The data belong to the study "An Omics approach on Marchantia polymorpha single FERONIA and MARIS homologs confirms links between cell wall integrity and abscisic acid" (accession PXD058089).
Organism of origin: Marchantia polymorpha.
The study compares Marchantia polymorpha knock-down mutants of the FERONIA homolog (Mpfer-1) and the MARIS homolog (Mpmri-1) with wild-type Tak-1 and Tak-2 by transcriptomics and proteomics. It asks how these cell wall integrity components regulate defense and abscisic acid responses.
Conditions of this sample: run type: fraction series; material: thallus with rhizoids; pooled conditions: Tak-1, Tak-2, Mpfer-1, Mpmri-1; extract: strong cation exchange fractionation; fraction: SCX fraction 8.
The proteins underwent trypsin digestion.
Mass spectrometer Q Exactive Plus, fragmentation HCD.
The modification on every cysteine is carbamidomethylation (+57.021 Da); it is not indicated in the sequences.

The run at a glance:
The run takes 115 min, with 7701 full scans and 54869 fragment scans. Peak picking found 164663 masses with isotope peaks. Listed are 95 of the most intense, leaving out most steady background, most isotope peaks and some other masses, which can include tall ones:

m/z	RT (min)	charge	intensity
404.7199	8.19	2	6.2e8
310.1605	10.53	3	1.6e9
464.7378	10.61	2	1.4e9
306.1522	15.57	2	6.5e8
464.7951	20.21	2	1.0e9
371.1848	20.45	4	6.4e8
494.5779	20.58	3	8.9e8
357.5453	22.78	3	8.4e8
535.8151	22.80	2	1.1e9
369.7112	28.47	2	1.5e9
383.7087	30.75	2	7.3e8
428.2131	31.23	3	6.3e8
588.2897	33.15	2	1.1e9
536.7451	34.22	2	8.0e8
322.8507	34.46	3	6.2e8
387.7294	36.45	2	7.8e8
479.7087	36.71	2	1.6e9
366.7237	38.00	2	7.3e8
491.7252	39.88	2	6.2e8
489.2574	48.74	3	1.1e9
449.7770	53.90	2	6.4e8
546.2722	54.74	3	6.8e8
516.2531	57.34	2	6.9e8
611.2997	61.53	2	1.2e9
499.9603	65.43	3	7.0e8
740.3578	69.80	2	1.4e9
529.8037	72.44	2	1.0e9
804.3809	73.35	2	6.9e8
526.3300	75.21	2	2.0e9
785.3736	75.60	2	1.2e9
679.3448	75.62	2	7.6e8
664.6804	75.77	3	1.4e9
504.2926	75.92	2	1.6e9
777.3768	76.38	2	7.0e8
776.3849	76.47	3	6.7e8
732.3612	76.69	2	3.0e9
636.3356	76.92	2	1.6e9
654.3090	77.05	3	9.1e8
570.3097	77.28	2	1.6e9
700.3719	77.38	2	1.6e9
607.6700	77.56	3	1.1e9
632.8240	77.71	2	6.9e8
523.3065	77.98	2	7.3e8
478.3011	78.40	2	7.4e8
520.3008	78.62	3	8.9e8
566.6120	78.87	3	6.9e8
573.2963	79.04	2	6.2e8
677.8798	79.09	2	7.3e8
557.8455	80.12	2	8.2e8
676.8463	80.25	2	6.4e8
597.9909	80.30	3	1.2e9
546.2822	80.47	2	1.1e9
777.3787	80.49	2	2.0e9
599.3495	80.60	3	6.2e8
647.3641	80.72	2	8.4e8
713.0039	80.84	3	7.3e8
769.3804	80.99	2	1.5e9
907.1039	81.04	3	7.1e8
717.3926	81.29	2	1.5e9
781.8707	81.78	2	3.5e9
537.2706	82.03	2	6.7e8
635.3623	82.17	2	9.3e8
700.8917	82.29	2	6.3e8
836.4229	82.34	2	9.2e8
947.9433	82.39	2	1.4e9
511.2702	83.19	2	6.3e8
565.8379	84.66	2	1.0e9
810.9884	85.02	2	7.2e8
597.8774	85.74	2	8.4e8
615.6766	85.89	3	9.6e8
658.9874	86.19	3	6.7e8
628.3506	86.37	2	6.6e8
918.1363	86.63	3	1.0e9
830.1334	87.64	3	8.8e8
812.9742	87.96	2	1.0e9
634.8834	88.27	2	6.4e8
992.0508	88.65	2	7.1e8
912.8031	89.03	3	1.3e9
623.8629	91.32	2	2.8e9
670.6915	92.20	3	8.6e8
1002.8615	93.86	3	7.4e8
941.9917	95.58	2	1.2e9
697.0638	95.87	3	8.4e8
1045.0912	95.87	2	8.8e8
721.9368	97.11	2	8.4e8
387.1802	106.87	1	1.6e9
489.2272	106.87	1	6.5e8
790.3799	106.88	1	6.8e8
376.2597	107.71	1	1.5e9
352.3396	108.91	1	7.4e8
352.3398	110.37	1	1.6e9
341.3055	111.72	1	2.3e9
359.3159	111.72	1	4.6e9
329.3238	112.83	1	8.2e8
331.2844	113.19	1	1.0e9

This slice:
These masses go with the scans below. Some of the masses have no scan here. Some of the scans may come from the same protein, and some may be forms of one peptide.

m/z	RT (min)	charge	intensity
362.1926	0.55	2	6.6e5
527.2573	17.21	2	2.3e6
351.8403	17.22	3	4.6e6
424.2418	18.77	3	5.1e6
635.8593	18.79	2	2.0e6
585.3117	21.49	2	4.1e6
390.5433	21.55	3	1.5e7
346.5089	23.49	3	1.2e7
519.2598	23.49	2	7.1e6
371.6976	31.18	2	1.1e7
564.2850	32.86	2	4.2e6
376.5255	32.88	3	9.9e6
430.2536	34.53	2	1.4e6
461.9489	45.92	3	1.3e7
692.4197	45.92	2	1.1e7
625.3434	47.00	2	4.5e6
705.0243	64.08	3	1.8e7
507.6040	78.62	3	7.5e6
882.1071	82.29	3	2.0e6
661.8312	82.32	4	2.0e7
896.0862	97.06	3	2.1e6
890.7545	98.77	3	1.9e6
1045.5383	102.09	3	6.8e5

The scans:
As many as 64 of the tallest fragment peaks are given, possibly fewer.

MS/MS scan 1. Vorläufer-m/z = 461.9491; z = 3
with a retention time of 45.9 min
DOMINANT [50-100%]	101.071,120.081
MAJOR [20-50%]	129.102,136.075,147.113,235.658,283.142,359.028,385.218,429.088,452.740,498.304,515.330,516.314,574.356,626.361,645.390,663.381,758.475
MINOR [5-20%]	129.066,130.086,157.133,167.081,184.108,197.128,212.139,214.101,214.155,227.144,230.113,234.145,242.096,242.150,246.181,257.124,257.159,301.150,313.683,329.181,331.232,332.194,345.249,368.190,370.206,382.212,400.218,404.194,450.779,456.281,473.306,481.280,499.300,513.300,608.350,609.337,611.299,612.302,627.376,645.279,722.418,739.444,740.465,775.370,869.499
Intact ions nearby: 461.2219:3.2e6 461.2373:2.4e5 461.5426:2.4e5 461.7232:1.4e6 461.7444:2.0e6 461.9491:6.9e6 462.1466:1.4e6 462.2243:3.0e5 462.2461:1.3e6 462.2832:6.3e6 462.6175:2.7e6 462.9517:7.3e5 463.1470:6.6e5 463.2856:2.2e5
Shortlist:
1) KQQIQLATQVVK | 0.99
Protein: T-complex protein 1 subunit epsilon (AXG93_392s1240, A0A176WSJ9)
Fragment ions: b2-H2O++ (120.081), Imm-Q (101.071), y6 (645.390), b4 (498.304), y5 (574.356), y1 (147.113), y7 (758.475), b3 (385.218), y1-H2O (129.102), b5 (626.361), internal ATQ-H2O (283.142), internal TQ (230.113), y1-NH3 (130.086), y2 (246.181), y6-H2O (627.376), b4-NH3 (481.280), internal TQV (329.181), b3-NH3 (368.190), b5++ (313.683), y3 (345.249), internal QI (242.150), internal ATQV (400.218), b5-NH3 (609.337), internal QQ (257.124), internal ATQ (301.150), internal QQI (370.206), y4 (473.306), y7-H2O (740.465), b2 (257.159), b3-H2O++ (184.108), b6 (739.444), y8-NH3 (869.499), b5-H2O (608.350), internal QI-CO (214.155), b6-NH3 (722.418)

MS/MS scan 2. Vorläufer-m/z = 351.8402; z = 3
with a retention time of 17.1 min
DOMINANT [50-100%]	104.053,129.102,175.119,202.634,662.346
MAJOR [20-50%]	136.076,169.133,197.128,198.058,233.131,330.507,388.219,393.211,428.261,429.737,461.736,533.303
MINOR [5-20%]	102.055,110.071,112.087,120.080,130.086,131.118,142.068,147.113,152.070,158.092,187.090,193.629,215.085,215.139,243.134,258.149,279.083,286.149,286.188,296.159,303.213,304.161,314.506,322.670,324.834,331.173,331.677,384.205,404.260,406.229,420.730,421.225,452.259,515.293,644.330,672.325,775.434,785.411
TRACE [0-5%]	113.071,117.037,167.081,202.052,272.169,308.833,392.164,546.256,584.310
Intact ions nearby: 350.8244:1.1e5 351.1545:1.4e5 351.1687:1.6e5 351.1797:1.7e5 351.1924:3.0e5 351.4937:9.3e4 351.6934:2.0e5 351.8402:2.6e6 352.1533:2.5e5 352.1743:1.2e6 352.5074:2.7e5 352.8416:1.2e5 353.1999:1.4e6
Shortlist:
1) MM(ox)IEETKR | 0.80
2) M(ox)MIEETKR | 0.20
Protein: T-complex protein 1 subunit epsilon (AXG93_392s1240, A0A176WSJ9)
Fragment ions (first sequence): Imm-M (104.053), y5 (662.346), y1 (175.119), y3++ (202.634), y7-CH4SO++ (429.737), y4 (533.303), p-CH4SO+++ (330.507), y6++ (388.219), y7++ (461.736), y3 (404.260), y5-H2O++ (322.670), Imm-E (102.055), y2 (303.213), b2 (279.083), y4-H2O++ (258.149), internal IE-CO (215.139), y5-H2O (644.330), y5++ (331.677), b2-CH4SO (215.085), y6 (775.434), internal IE (243.134), Imm-R-NH3 (112.087), y3-H2O++ (193.629), y1-NH3 (158.092), y4-H2O (515.293), y2-NH3 (286.188), b3 (392.164)

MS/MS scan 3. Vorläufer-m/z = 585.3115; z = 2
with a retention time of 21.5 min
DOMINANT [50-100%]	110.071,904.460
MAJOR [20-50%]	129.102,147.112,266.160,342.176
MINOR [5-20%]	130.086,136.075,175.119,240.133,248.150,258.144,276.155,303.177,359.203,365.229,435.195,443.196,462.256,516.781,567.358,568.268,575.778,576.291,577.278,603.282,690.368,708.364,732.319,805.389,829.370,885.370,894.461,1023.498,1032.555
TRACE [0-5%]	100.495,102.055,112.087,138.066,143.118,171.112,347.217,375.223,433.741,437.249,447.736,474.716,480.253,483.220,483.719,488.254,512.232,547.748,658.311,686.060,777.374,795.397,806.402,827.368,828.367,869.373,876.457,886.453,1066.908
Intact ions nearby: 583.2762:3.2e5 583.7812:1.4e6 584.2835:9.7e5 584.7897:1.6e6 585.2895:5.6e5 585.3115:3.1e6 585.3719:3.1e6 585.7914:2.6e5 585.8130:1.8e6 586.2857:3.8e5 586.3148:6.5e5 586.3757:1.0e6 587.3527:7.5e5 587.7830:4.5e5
Shortlist:
1) HKVDIDSVEK | 0.99
Protein: T-complex protein 1 subunit epsilon (AXG93_392s1240, A0A176WSJ9)
Fragment ions: Imm-H (110.071), y8 (904.460), y1-H2O (129.102), b2 (266.160), y1 (147.112), y9 (1032.555), y2-H2O (258.144), y7 (805.389), y2 (276.155), y4 (462.256), y1-NH3 (130.086), b2-H2O (248.150), y9++ (516.781), y6 (690.368), b9 (1023.498), b8 (894.461), b6 (708.364), y5 (577.278), b3 (365.229), Imm-E (102.055), b3-H2O (347.217), b8++ (447.736), y3 (375.223), b4 (480.253), b8-H2O (876.457), y8-H2O (886.453), b7 (795.397)

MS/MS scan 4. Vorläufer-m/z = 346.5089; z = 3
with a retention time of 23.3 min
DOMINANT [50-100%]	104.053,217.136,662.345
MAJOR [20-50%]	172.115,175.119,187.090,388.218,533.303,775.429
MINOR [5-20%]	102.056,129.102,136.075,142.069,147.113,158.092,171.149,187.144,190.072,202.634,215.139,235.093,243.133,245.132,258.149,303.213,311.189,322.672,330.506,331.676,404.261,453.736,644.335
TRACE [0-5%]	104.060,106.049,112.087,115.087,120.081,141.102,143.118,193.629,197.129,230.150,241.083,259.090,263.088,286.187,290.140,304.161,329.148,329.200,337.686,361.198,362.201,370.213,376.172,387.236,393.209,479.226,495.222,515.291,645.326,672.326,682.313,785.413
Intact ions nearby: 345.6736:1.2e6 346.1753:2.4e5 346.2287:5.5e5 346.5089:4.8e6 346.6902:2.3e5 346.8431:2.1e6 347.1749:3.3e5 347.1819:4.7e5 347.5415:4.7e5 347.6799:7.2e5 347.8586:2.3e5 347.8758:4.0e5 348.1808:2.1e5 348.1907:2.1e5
Shortlist:
1) MMIEETKR | 0.99
Protein: T-complex protein 1 subunit epsilon (AXG93_392s1240, A0A176WSJ9)
Fragment ions: y5 (662.345), Imm-M (104.053), internal MI-CO (217.136), y1 (175.119), y4 (533.303), y6 (775.429), y6++ (388.218), a2 (235.093), y5-H2O++ (322.672), y3 (404.261), internal IE-CO (215.139), y3++ (202.634), y7++ (453.736), internal MI (245.132), y5-H2O (644.335), internal IE (243.133), Imm-E (102.056), y2 (303.213), y5++ (331.676), y4-H2O++ (258.149), y1-NH3 (158.092), y4-H2O (515.291), Imm-R-NH3 (112.087), y2-NH3 (286.187), b2 (263.088), internal TK (230.150), y3-H2O++ (193.629), b3 (376.172), internal EE-H2O (241.083), y3-NH3 (387.236), internal EE (259.090)

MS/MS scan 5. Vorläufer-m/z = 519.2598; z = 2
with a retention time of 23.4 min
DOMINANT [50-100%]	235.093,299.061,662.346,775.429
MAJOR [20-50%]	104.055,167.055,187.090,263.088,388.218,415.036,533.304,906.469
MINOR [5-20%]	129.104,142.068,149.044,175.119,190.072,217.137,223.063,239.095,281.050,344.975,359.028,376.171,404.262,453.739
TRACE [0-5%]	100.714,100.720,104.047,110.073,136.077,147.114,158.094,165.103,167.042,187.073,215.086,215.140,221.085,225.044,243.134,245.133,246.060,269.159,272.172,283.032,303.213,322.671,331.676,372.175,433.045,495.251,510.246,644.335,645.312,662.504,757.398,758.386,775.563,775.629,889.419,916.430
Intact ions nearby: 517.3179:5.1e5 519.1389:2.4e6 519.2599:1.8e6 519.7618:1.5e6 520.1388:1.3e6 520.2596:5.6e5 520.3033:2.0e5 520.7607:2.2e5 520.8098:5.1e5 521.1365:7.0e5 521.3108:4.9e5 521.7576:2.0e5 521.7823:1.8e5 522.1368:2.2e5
The same neutral mass as scan 4, at another charge and at about the same time. Shared peaks include that scan's y2, y3, y4, y5, y5++, y6, y6++ and y7++.
Shortlist:
1) MMIEETKR | 0.99
Protein: T-complex protein 1 subunit epsilon (AXG93_392s1240, A0A176WSJ9)
Fragment ions: y6 (775.429), y5 (662.346), a2 (235.093), b2 (263.088), Imm-M (104.055), y7 (906.469), y4 (533.304), y6++ (388.218), y7++ (453.739), y1 (175.119), internal MI-CO (217.137), y3 (404.262), b3 (376.171), internal IE (243.134), y5-H2O (644.335), internal IE-CO (215.140), internal MI (245.133), y2 (303.213), y5++ (331.676), y5-H2O++ (322.671), internal IEE (372.175), y1-NH3 (158.094)

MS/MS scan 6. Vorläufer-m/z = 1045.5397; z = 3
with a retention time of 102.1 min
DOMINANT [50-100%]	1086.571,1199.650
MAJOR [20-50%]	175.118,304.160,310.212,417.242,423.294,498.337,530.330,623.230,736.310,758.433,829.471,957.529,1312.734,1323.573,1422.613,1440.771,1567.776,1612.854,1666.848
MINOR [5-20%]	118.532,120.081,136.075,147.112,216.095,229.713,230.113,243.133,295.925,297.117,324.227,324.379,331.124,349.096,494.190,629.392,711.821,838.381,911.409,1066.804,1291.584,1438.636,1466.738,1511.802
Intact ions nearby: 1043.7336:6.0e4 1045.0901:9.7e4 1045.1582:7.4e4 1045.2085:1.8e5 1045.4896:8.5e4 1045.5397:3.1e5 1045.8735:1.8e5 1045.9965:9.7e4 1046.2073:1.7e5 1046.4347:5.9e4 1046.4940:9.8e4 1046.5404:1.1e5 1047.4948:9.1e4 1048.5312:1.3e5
Shortlist:
1) SQDYEIGDGTTGVVVTAGALLEQAEVLLER at M+1 | 0.99
Protein: T-complex protein 1 subunit epsilon (AXG93_392s1240, A0A176WSJ9)
Fragment ions: y9 (1086.571), y10 (1199.650), y3 (417.242), y7 (829.471), y4 (530.330), y13 (1440.771), y6 (758.433), b6 (736.310), b5 (623.230), y1 (175.118), y8 (957.529), y2 (304.160), b13 (1323.573), y15 (1612.854), y11 (1312.734), b14 (1422.613), b3 (331.124), Imm-Y (136.075), y5 (629.392), b2 (216.095), b4 (494.190), internal TAG (230.113), internal EI (243.133)

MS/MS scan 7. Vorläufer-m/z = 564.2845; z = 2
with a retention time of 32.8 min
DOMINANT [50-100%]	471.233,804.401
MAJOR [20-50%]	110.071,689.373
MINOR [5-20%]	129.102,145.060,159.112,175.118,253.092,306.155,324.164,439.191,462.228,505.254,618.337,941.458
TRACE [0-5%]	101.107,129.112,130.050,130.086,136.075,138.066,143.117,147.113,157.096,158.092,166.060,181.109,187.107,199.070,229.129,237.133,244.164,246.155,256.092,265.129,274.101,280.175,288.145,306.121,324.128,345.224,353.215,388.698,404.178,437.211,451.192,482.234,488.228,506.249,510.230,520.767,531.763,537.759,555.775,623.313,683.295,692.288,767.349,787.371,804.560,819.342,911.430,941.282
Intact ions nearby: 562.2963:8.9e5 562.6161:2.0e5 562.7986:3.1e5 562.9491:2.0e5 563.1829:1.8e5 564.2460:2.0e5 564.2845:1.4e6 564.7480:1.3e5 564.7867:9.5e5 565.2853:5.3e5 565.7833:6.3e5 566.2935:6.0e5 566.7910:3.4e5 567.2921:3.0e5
Shortlist:
1) SVHDALCVAR | 0.99
Protein: T-complex protein 1 subunit epsilon (AXG93_392s1240, A0A176WSJ9)
Fragment ions: y8++ (471.233), y7 (804.401), Imm-H (110.071), y6 (689.373), a2 (159.112), internal HD (253.092), y8 (941.458), b3 (324.164), b3-H2O (306.155), y5 (618.337), y1 (175.118), y4 (505.254), b4 (439.191), y8-H2O++ (462.228), y9++ (520.767), b2 (187.107), b5 (510.230), internal HDA (324.128), y2 (246.155), y3 (345.224), y1-NH3 (158.092), internal VH (237.133), b6 (623.313), internal HDAL (437.211), y4-NH3 (488.228), y2-NH3 (229.129), Imm-R (129.112), a5 (482.234), y7-NH3 (787.371), p-NH3++ (555.775)

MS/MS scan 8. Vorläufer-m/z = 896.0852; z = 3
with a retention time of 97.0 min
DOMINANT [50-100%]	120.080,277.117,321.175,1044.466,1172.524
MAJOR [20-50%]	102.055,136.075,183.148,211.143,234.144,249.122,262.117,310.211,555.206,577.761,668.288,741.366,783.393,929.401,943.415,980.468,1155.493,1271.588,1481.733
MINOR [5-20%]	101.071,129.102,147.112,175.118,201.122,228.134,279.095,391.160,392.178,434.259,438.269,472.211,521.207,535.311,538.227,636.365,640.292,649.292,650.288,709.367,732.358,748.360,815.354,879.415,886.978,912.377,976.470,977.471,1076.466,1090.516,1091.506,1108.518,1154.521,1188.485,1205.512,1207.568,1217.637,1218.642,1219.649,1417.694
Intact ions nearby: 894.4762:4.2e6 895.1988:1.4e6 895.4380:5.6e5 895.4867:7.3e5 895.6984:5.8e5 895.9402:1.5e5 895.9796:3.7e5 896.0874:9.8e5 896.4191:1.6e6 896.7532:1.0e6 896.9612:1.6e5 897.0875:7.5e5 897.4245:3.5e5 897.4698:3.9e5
Shortlist:
1) FEYDIFNFEPLVQTCM(ox)TTLSSK | 0.99
Protein: T-complex protein 1 subunit epsilon (AXG93_392s1240, A0A176WSJ9)
Fragment ions: Imm-F (120.080), b2 (277.117), y10 (1172.524), y9 (1044.466), y3 (321.175), internal PL (211.143), a2 (249.122), y13++ (741.366), b4 (555.206), internal PL-CO (183.148), y8 (943.415), y13 (1481.733), internal FN (262.117), y2 (234.144), y9-CH4SO (980.468), b5 (668.288), b7 (929.401), y10-H2O++ (577.761), Imm-Y (136.075), internal PLV (310.211), y11 (1271.588), y7 (783.393), Imm-E (102.055), y10-NH3 (1155.493), y1-H2O (129.102), y1 (147.112), y15++ (879.415), y10-CH4SO (1108.518), internal VQ (228.134), y13-H2O++ (732.358), b9 (1205.512), y4 (434.259), y10-H2O (1154.521), a5 (640.292), internal PLVQ (438.269), internal FNFE (538.227), b9-NH3 (1188.485), b7-NH3 (912.377), b8 (1076.466), internal NFE (391.160), b6 (815.354), y5 (535.311), b5-H2O (650.288), Imm-Q (101.071), internal YDI (392.178), internal LS (201.122), y8++ (472.211), y13-CH4SO++ (709.367), internal YD (279.095)

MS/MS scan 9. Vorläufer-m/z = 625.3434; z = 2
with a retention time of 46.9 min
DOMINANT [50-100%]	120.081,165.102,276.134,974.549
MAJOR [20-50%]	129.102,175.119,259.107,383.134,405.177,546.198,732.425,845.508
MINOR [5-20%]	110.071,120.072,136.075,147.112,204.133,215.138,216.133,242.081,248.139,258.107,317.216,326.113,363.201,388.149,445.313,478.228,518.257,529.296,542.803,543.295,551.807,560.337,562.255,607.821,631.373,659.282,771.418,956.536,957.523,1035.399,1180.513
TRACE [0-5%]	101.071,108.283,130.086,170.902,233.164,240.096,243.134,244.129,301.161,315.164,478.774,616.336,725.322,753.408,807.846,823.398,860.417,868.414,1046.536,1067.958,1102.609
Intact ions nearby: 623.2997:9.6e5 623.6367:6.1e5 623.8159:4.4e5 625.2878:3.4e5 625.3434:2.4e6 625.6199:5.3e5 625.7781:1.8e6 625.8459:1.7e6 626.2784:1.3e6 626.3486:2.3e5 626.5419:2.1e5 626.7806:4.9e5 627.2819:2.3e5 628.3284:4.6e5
Shortlist:
1) FQELTADKLGK | 0.99
Protein: T-complex protein 1 subunit epsilon (AXG93_392s1240, A0A176WSJ9)
Fragment ions: Imm-F (120.081), b2 (276.134), y9 (974.549), y7 (732.425), y1-H2O (129.102), b3 (405.177), y8 (845.508), b2-NH3 (259.107), y10-H2O++ (542.803), y6 (631.373), y2 (204.133), y9-H2O (956.536), internal DK-CO (216.133), y4 (445.313), internal LT (215.138), y10++ (551.807), y1 (147.112), y5 (560.337), y3 (317.216), a2 (248.139), internal QE (258.107), b4 (518.257), y9-NH3 (957.523), b3-NH3 (388.149), internal EL (243.134), internal QE-H2O (240.096), Imm-Q (101.071), y1-NH3 (130.086), p-H2O++ (616.336), b9 (1046.536), y9-H2O++ (478.774), internal DK (244.129), internal ADK (315.164), y10 (1102.609)

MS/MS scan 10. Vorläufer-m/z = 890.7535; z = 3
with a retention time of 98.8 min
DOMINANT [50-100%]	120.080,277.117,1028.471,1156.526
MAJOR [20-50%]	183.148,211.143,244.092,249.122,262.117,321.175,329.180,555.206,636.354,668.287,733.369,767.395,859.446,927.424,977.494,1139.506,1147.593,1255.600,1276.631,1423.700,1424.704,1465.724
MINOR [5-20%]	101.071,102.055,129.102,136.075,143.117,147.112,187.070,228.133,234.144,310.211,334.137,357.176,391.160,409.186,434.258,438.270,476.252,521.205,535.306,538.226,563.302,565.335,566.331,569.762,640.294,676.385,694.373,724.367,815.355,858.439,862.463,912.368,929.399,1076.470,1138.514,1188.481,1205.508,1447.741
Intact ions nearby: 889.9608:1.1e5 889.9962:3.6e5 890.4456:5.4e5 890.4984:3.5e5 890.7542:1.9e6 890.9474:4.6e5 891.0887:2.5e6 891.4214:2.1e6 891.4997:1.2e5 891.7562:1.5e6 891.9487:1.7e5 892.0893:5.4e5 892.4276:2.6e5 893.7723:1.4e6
Against scan 8, the neutral mass is about 16.00 Da lighter. The peaks in common include that scan's b7, b8, b9, y1, y2, y3, y4 and y5. Shifted by that mass: that scan's y7 to 767.395, y8 to 927.424, y9 to 1028.471, y10 to 1156.526, y11 to 1255.600.
Shortlist:
1) FEYDIFNFEPLVQTCMTTLSSK | 0.99
Protein: T-complex protein 1 subunit epsilon (AXG93_392s1240, A0A176WSJ9)
Fragment ions: Imm-F (120.080), b2 (277.117), y9 (1028.471), y10 (1156.526), internal PL (211.143), y8 (927.424), y3 (321.175), a2 (249.122), y13++ (733.369), y13 (1465.724), b4 (555.206), internal PL-CO (183.148), internal VQT (329.180), internal FN (262.117), y6 (636.354), y7 (767.395), b5 (668.287), y11 (1255.600), y10-NH3 (1139.506), b7 (929.399), internal PLV (310.211), Imm-E (102.055), y5 (535.306), y10-H2O++ (569.762), y1 (147.112), b9 (1205.508), internal VQ (228.133), internal NFE (391.160), y2 (234.144), internal PLVQ (438.270), y4 (434.258), Imm-Q (101.071), a5 (640.294), y13-H2O++ (724.367), b8 (1076.470), y10-H2O (1138.514), Imm-Y (136.075), b6 (815.355), b7-NH3 (912.368), internal FNFE (538.226), internal FNF (409.186), b9-NH3 (1188.481), y1-H2O (129.102)
Probable second peptide in the scan: GEGLFEGLDWLSDTLK, charge 2, m/z 890.44; its peaks: b2 (187.070), b3 (244.092), b4 (357.176), y5 (563.302), y6 (676.385), y7 (862.463), y8 (977.494), y10 (1147.593), y11 (1276.631), y12 (1423.700)

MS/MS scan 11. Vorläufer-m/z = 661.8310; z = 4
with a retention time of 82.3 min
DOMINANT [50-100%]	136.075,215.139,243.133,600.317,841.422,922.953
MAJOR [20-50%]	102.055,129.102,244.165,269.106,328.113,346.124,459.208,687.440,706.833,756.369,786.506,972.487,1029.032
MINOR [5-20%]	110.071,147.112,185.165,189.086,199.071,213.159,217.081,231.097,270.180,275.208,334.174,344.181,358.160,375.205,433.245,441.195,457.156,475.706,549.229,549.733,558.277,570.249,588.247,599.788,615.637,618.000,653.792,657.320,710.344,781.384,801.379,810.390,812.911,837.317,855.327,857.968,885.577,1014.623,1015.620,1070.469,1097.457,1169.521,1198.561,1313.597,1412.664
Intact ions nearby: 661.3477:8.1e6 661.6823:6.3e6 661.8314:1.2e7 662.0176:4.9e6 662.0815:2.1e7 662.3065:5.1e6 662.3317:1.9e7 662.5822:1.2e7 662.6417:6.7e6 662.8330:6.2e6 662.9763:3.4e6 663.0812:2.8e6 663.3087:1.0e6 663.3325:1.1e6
Shortlist:
1) LEDTELVYGIVVDKDMSHPQMPK | 0.99
Protein: T-complex protein 1 subunit epsilon (AXG93_392s1240, A0A176WSJ9)
Fragment ions: a2 (215.139), y16++ (922.953), b2 (243.133), y15++ (841.422), Imm-Y (136.075), y5 (600.317), y17++ (972.487), y13++ (756.369), internal EDT (346.124), internal EDT-H2O (328.113), y2 (244.165), y12++ (706.833), b4 (459.208), Imm-E (102.055), y18++ (1029.032), y1-H2O (129.102), y16+++ (615.637), internal DT-H2O (199.071), internal TE (231.097), y9 (1070.469), p-H2O++++ (657.320), y14++ (812.911), internal DT (217.081), Imm-H (110.071), internal LV-CO (185.165), internal DT-CO (189.086), y11 (1313.597), internal TEL (344.181), b3 (358.160), y1 (147.112), b5 (588.247), internal YGI (334.174), internal LVYG (433.245), b4-H2O (441.195), internal LV (213.159), y12 (1412.664), y3 (375.205), y10++ (599.788), y10 (1198.561), internal GIV (270.180)

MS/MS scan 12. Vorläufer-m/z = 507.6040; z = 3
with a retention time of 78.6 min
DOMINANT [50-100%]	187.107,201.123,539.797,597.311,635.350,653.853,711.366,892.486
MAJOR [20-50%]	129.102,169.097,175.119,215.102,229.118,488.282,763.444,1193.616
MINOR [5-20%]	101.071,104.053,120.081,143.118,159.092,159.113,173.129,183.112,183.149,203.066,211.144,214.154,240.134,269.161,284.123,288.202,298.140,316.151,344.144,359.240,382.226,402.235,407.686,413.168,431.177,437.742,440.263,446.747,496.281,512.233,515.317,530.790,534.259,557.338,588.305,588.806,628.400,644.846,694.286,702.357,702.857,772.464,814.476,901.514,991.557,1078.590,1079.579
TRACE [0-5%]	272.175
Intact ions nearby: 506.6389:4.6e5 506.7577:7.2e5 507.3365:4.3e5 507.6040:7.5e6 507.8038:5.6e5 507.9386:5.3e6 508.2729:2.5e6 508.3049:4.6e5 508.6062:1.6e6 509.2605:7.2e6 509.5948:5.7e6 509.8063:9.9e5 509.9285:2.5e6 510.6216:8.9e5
Shortlist:
1) VDIDSVEKFEALR | 0.99
Protein: T-complex protein 1 subunit epsilon (AXG93_392s1240, A0A176WSJ9)
Fragment ions: y12++ (711.366), y10++ (597.311), y7 (892.486), y11++ (653.853), internal DI-CO (201.123), y5 (635.350), a2 (187.107), y9++ (539.797), b2 (215.102), y6 (763.444), internal DI (229.118), y1 (175.119), y10 (1193.616), y4 (488.282), y3 (359.240), y9 (1078.590), y8 (991.557), internal DID (344.144), Imm-F (120.081), internal DIDS (431.177), y8++ (496.281), internal IDS (316.151), y7++ (446.747), y12-NH3++ (702.857), y12-H2O++ (702.357), internal IDS-H2O (298.140), y10-H2O++ iso1 (588.806), y10-H2O++ (588.305), y6++ (382.226), internal DS (203.066), y7-H2O++ (437.742), y9-H2O++ (530.790), b5-H2O (512.233), y11-H2O++ (644.846), y2 (288.202)

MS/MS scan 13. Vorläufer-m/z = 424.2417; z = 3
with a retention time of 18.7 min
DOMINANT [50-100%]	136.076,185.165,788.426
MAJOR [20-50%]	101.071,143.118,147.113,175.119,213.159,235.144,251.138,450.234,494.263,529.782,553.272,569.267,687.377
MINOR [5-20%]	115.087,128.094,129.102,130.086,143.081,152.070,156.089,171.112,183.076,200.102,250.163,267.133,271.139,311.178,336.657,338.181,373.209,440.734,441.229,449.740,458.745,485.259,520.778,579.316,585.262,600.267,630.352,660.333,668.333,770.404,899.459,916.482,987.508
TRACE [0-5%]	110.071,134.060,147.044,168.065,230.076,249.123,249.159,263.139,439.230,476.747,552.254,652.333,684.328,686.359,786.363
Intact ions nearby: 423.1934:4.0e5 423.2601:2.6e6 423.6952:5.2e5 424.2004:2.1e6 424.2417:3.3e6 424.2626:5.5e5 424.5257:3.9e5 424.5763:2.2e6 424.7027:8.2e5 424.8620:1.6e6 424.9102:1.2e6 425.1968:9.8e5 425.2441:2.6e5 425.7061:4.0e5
Shortlist:
1) LVAAQTGTRPEK | 0.99
Protein: Ubiquitin-like domain-containing protein (Mp_1g22810, A0AAF6AT87)
Fragment ions: a2 (185.165), y7 (788.426), y10++ (529.782), y8-NH3++ (450.234), y6 (687.377), Imm-Q (101.071), b2 (213.159), y1 (147.113), internal VA-CO (143.118), y9++ (494.263), y8-H2O++ (449.740), internal AA-CO (115.087), internal AA (143.081), y1-H2O (129.102), y8 (916.482), y8++ (458.745), y11++ (579.316), internal VA (171.112), y1-NH3 (130.086), internal AQ (200.102), internal AAQ (271.139), y10-H2O++ (520.778), y8-NH3 (899.459), y9-H2O++ (485.259), y3 (373.209), y5 (630.352)

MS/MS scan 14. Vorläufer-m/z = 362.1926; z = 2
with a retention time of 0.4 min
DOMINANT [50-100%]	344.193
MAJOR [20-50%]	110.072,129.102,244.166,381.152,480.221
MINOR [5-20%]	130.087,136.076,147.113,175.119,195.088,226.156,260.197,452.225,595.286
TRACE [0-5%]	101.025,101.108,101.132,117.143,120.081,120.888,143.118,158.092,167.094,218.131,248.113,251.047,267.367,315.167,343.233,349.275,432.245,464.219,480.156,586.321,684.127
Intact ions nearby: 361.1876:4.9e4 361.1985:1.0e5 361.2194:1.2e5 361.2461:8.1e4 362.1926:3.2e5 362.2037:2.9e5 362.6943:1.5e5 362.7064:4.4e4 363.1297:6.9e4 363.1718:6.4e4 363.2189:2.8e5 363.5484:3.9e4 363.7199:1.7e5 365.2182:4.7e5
Shortlist:
1) HGADVPK | 0.99
Protein: BAR domain-containing protein (AXG93_4368s2360, A0A176W0Q8)
Fragment ions: b5 (480.221), y2 (244.166), Imm-H (110.072), b4 (381.152), y1-H2O (129.102), a5 (452.225), y1 (147.113), y2-H2O (226.156), y1-NH3 (130.087), b2 (195.088), y6 (586.321), y3 (343.233), Imm-K (101.108), b3-H2O (248.113), a2 (167.094)

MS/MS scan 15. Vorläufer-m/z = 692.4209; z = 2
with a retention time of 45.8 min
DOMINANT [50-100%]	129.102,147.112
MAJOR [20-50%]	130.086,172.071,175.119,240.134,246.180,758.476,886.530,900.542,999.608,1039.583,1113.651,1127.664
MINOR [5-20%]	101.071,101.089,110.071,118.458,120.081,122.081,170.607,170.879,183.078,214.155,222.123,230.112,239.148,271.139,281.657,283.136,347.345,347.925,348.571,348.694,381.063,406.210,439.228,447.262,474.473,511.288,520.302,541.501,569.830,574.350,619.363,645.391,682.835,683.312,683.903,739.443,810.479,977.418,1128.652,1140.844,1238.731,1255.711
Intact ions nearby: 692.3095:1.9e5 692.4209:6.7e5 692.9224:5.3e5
The same neutral mass as scan 1, at another charge and at about the same time. Recurring here: that scan's b6, y1, y2, y5, y6 and y7.
Shortlist:
1) KQQIQLATQVVK | 0.99
Protein: T-complex protein 1 subunit epsilon (AXG93_392s1240, A0A176WSJ9)
Fragment ions: y1-H2O (129.102), y1 (147.112), y10 (1127.664), y9 (999.608), y2 (246.180), y8 (886.530), y7 (758.476), b2-NH3 (240.134), y1-NH3 (130.086), b9 (1039.583), y6 (645.391), p-NH3++ (683.903), b7 (810.479), b8-H2O++ (447.262), b9-H2O++ (511.288), b11++ (619.363), y5 (574.350), Imm-Q (101.071), internal TQ (230.112), b10++ (569.830), b6 (739.443), b2-H2O (239.148)

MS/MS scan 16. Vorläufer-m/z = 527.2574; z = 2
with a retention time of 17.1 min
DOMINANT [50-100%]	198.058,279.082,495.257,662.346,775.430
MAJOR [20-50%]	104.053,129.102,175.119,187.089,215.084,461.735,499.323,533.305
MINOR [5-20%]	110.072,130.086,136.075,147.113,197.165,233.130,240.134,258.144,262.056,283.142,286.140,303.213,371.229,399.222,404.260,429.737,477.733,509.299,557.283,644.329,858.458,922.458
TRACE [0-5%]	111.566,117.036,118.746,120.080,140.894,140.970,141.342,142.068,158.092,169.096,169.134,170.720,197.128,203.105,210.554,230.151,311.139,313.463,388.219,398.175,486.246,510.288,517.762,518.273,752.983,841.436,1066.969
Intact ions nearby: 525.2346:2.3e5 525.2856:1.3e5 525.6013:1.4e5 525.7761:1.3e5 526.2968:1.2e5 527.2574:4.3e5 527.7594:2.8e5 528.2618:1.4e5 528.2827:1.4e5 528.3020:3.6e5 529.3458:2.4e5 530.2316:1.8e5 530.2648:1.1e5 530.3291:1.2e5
Compared with scan 5, this peptide measures about 16.00 Da heavier. Shared peaks include that scan's y1, y2, y3, y4, y5, y6 and y6++. Moved by the same mass, divided by the ion's charge: that scan's b2 to 279.082, y7 to 922.458, y7++ to 461.735.
Shortlist:
1) MM(ox)IEETKR | 0.99
Protein: T-complex protein 1 subunit epsilon (AXG93_392s1240, A0A176WSJ9)
Fragment ions: y6 (775.430), p-CH4SO++ (495.257), y5 (662.346), b2 (279.082), y1 (175.119), Imm-M (104.053), y7++ (461.735), y4 (533.305), b2-CH4SO (215.084), y7-CH4SO++ (429.737), y7 (922.458), y3 (404.260), y2 (303.213), y5-H2O (644.329), internal TK (230.151), y6++ (388.219), y1-NH3 (158.092)

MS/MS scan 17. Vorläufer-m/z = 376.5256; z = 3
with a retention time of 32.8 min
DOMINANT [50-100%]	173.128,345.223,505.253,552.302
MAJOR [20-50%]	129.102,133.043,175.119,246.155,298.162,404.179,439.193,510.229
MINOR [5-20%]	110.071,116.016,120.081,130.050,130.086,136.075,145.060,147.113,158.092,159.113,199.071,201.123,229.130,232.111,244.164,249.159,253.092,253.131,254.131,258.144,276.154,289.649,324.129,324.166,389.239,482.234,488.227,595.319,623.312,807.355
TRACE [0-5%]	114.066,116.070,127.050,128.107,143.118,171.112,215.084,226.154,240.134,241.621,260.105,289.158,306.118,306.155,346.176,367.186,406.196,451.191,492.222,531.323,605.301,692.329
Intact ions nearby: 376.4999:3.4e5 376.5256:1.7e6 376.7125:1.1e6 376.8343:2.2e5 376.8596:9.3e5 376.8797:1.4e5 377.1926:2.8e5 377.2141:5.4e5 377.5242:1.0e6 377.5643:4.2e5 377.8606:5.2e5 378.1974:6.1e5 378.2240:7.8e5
The same neutral mass as scan 7, at another charge and at about the same time. The peaks in common include scan 7's b3, b4, b5, b6, y1, y2, y3 and y4.
Shortlist:
1) SVHDALCVAR | 0.99
Protein: T-complex protein 1 subunit epsilon (AXG93_392s1240, A0A176WSJ9)
Fragment ions: y3 (345.223), y4 (505.253), y2 (246.155), b5 (510.229), y1 (175.119), Imm-C(cam) (133.043), b4 (439.193), Imm-H (110.071), b6 (623.312), y2-NH3 (229.130), internal HDA (324.129), y4++ (253.131), y4-NH3 (488.227), a2 (159.113), y1-NH3 (158.092), a5 (482.234), b3 (324.166), a6 (595.319), b6-H2O (605.301), b3-H2O (306.155), b5-H2O (492.222)

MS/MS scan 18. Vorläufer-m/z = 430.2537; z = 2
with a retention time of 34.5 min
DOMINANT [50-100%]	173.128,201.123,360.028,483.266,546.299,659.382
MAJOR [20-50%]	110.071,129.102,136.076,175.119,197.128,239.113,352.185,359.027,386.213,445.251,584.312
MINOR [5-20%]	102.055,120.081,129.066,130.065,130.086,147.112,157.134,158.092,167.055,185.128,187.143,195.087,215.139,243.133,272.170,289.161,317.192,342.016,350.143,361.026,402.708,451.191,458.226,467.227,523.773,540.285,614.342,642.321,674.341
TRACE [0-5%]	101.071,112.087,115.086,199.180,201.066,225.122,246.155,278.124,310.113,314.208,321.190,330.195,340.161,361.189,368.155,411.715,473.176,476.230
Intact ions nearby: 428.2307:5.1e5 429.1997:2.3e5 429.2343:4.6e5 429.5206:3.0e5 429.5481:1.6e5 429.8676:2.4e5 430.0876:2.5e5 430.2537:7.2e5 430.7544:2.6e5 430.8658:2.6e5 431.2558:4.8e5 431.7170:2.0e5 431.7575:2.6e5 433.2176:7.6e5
Shortlist:
1) SLITQAAR | 0.99
Protein: BAR domain-containing protein (AXG93_4368s2360, A0A176W0Q8)
Fragment ions: a2 (173.128), y5 (546.299), y6 (659.382), b2 (201.123), y1 (175.119), y4 (445.251), y3 (317.192), y1-NH3 (158.092), y2 (246.155), y6++ (330.195), Imm-Q (101.071), y6-H2O++ (321.190), b3 (314.208), Imm-R-NH3 (112.087)

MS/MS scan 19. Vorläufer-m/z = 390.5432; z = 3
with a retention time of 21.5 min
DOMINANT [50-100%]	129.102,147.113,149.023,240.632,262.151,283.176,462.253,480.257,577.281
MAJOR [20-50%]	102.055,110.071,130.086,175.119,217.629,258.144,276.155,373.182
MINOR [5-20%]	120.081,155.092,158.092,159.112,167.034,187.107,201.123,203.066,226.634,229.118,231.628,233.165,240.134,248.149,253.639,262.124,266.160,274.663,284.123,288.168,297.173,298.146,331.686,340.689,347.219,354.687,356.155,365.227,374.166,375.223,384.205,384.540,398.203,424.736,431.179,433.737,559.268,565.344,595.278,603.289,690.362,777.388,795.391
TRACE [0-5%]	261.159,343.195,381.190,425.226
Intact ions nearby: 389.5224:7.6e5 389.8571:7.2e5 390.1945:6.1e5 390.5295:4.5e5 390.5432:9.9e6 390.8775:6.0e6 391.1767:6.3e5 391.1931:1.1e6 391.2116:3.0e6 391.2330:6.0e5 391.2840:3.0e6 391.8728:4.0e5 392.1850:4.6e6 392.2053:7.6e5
Same neutral mass as scan 3, at another charge and at about the same time. Shared peaks include that scan's b4, b7, y1, y2, y3, y4, y5 and y6.
Shortlist:
1) HKVDIDSVEK | 0.99
Protein: T-complex protein 1 subunit epsilon (AXG93_392s1240, A0A176WSJ9)
Fragment ions: y5 (577.281), y4 (462.253), b4++ (240.632), y1-H2O (129.102), b4 (480.257), y1 (147.113), y2-H2O (258.144), Imm-H (110.071), y1-NH3 (130.086), y2 (276.155), Imm-E (102.055), b2 (266.160), b6++ (354.687), internal SV (187.107), y3 (375.223), internal SV-CO (159.112), internal DI-CO (201.123), internal DI (229.118), y6 (690.362), p-H2O+++ (384.540), b7 (795.391), b7++ (398.203), b3 (365.227), b3-H2O (347.219), y4++ (231.628), internal DIDS (431.179), y5-H2O (559.268), b5-H2O++ (288.168), b5++ (297.173), b7-H2O (777.388), internal DS (203.066), b2-H2O (248.149), internal KVD (343.195)

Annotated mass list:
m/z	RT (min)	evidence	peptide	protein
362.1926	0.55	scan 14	HGADVPK	BAR domain-containing protein (A0A176W0Q8)
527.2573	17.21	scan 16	MM(ox)IEETKR	T-complex protein 1 subunit epsilon (A0A176WSJ9)
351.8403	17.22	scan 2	MM(ox)IEETKR (site uncertain)	T-complex protein 1 subunit epsilon (A0A176WSJ9)
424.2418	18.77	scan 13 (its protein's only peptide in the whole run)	LVAAQTGTRPEK	Ubiquitin-like domain-containing protein (A0AAF6AT87) (rests on one peptide)
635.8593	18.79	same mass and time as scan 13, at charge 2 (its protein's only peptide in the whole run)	LVAAQTGTRPEK	Ubiquitin-like domain-containing protein (A0AAF6AT87) (rests on one peptide)
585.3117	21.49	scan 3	HKVDIDSVEK	T-complex protein 1 subunit epsilon (A0A176WSJ9)
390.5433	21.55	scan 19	HKVDIDSVEK	T-complex protein 1 subunit epsilon (A0A176WSJ9)
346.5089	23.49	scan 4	MMIEETKR	T-complex protein 1 subunit epsilon (A0A176WSJ9)
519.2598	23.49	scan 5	MMIEETKR	T-complex protein 1 subunit epsilon (A0A176WSJ9)
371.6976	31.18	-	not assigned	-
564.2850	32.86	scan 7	SVHDALCVAR	T-complex protein 1 subunit epsilon (A0A176WSJ9)
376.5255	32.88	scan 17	SVHDALCVAR	T-complex protein 1 subunit epsilon (A0A176WSJ9)
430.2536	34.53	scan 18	SLITQAAR	BAR domain-containing protein (A0A176W0Q8)
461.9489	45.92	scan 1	KQQIQLATQVVK	T-complex protein 1 subunit epsilon (A0A176WSJ9)
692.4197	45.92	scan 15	KQQIQLATQVVK	T-complex protein 1 subunit epsilon (A0A176WSJ9)
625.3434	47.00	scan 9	FQELTADKLGK	T-complex protein 1 subunit epsilon (A0A176WSJ9)
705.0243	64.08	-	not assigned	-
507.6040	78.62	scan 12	VDIDSVEKFEALR	T-complex protein 1 subunit epsilon (A0A176WSJ9)
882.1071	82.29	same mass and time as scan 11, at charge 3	LEDTELVYGIVVDKDMSHPQMPK	T-complex protein 1 subunit epsilon (A0A176WSJ9)
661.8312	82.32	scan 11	LEDTELVYGIVVDKDMSHPQMPK	T-complex protein 1 subunit epsilon (A0A176WSJ9)
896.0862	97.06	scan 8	FEYDIFNFEPLVQTCM(ox)TTLSSK	T-complex protein 1 subunit epsilon (A0A176WSJ9)
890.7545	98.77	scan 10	FEYDIFNFEPLVQTCMTTLSSK	T-complex protein 1 subunit epsilon (A0A176WSJ9)
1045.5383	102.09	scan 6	SQDYEIGDGTTGVVVTAGALLEQAEVLLER at M+1	T-complex protein 1 subunit epsilon (A0A176WSJ9)

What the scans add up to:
- Scans 1, 2, 3, 4, 5, 6, 7, 8, 9, 10, 11, 12, 15, 16, 17 and 19: 9 peptides of T-complex protein 1 subunit epsilon (AXG93_392s1240, A0A176WSJ9). These scans cover residues 93-122, 151-172, 215-237, 260-274, 341-351, 389-406 and 510-521 of its 535 residues.
- Scans 14 and 18: 2 peptides of BAR domain-containing protein (AXG93_4368s2360, A0A176W0Q8). These scans cover residues 65-71 and 233-240 of its 909 residues.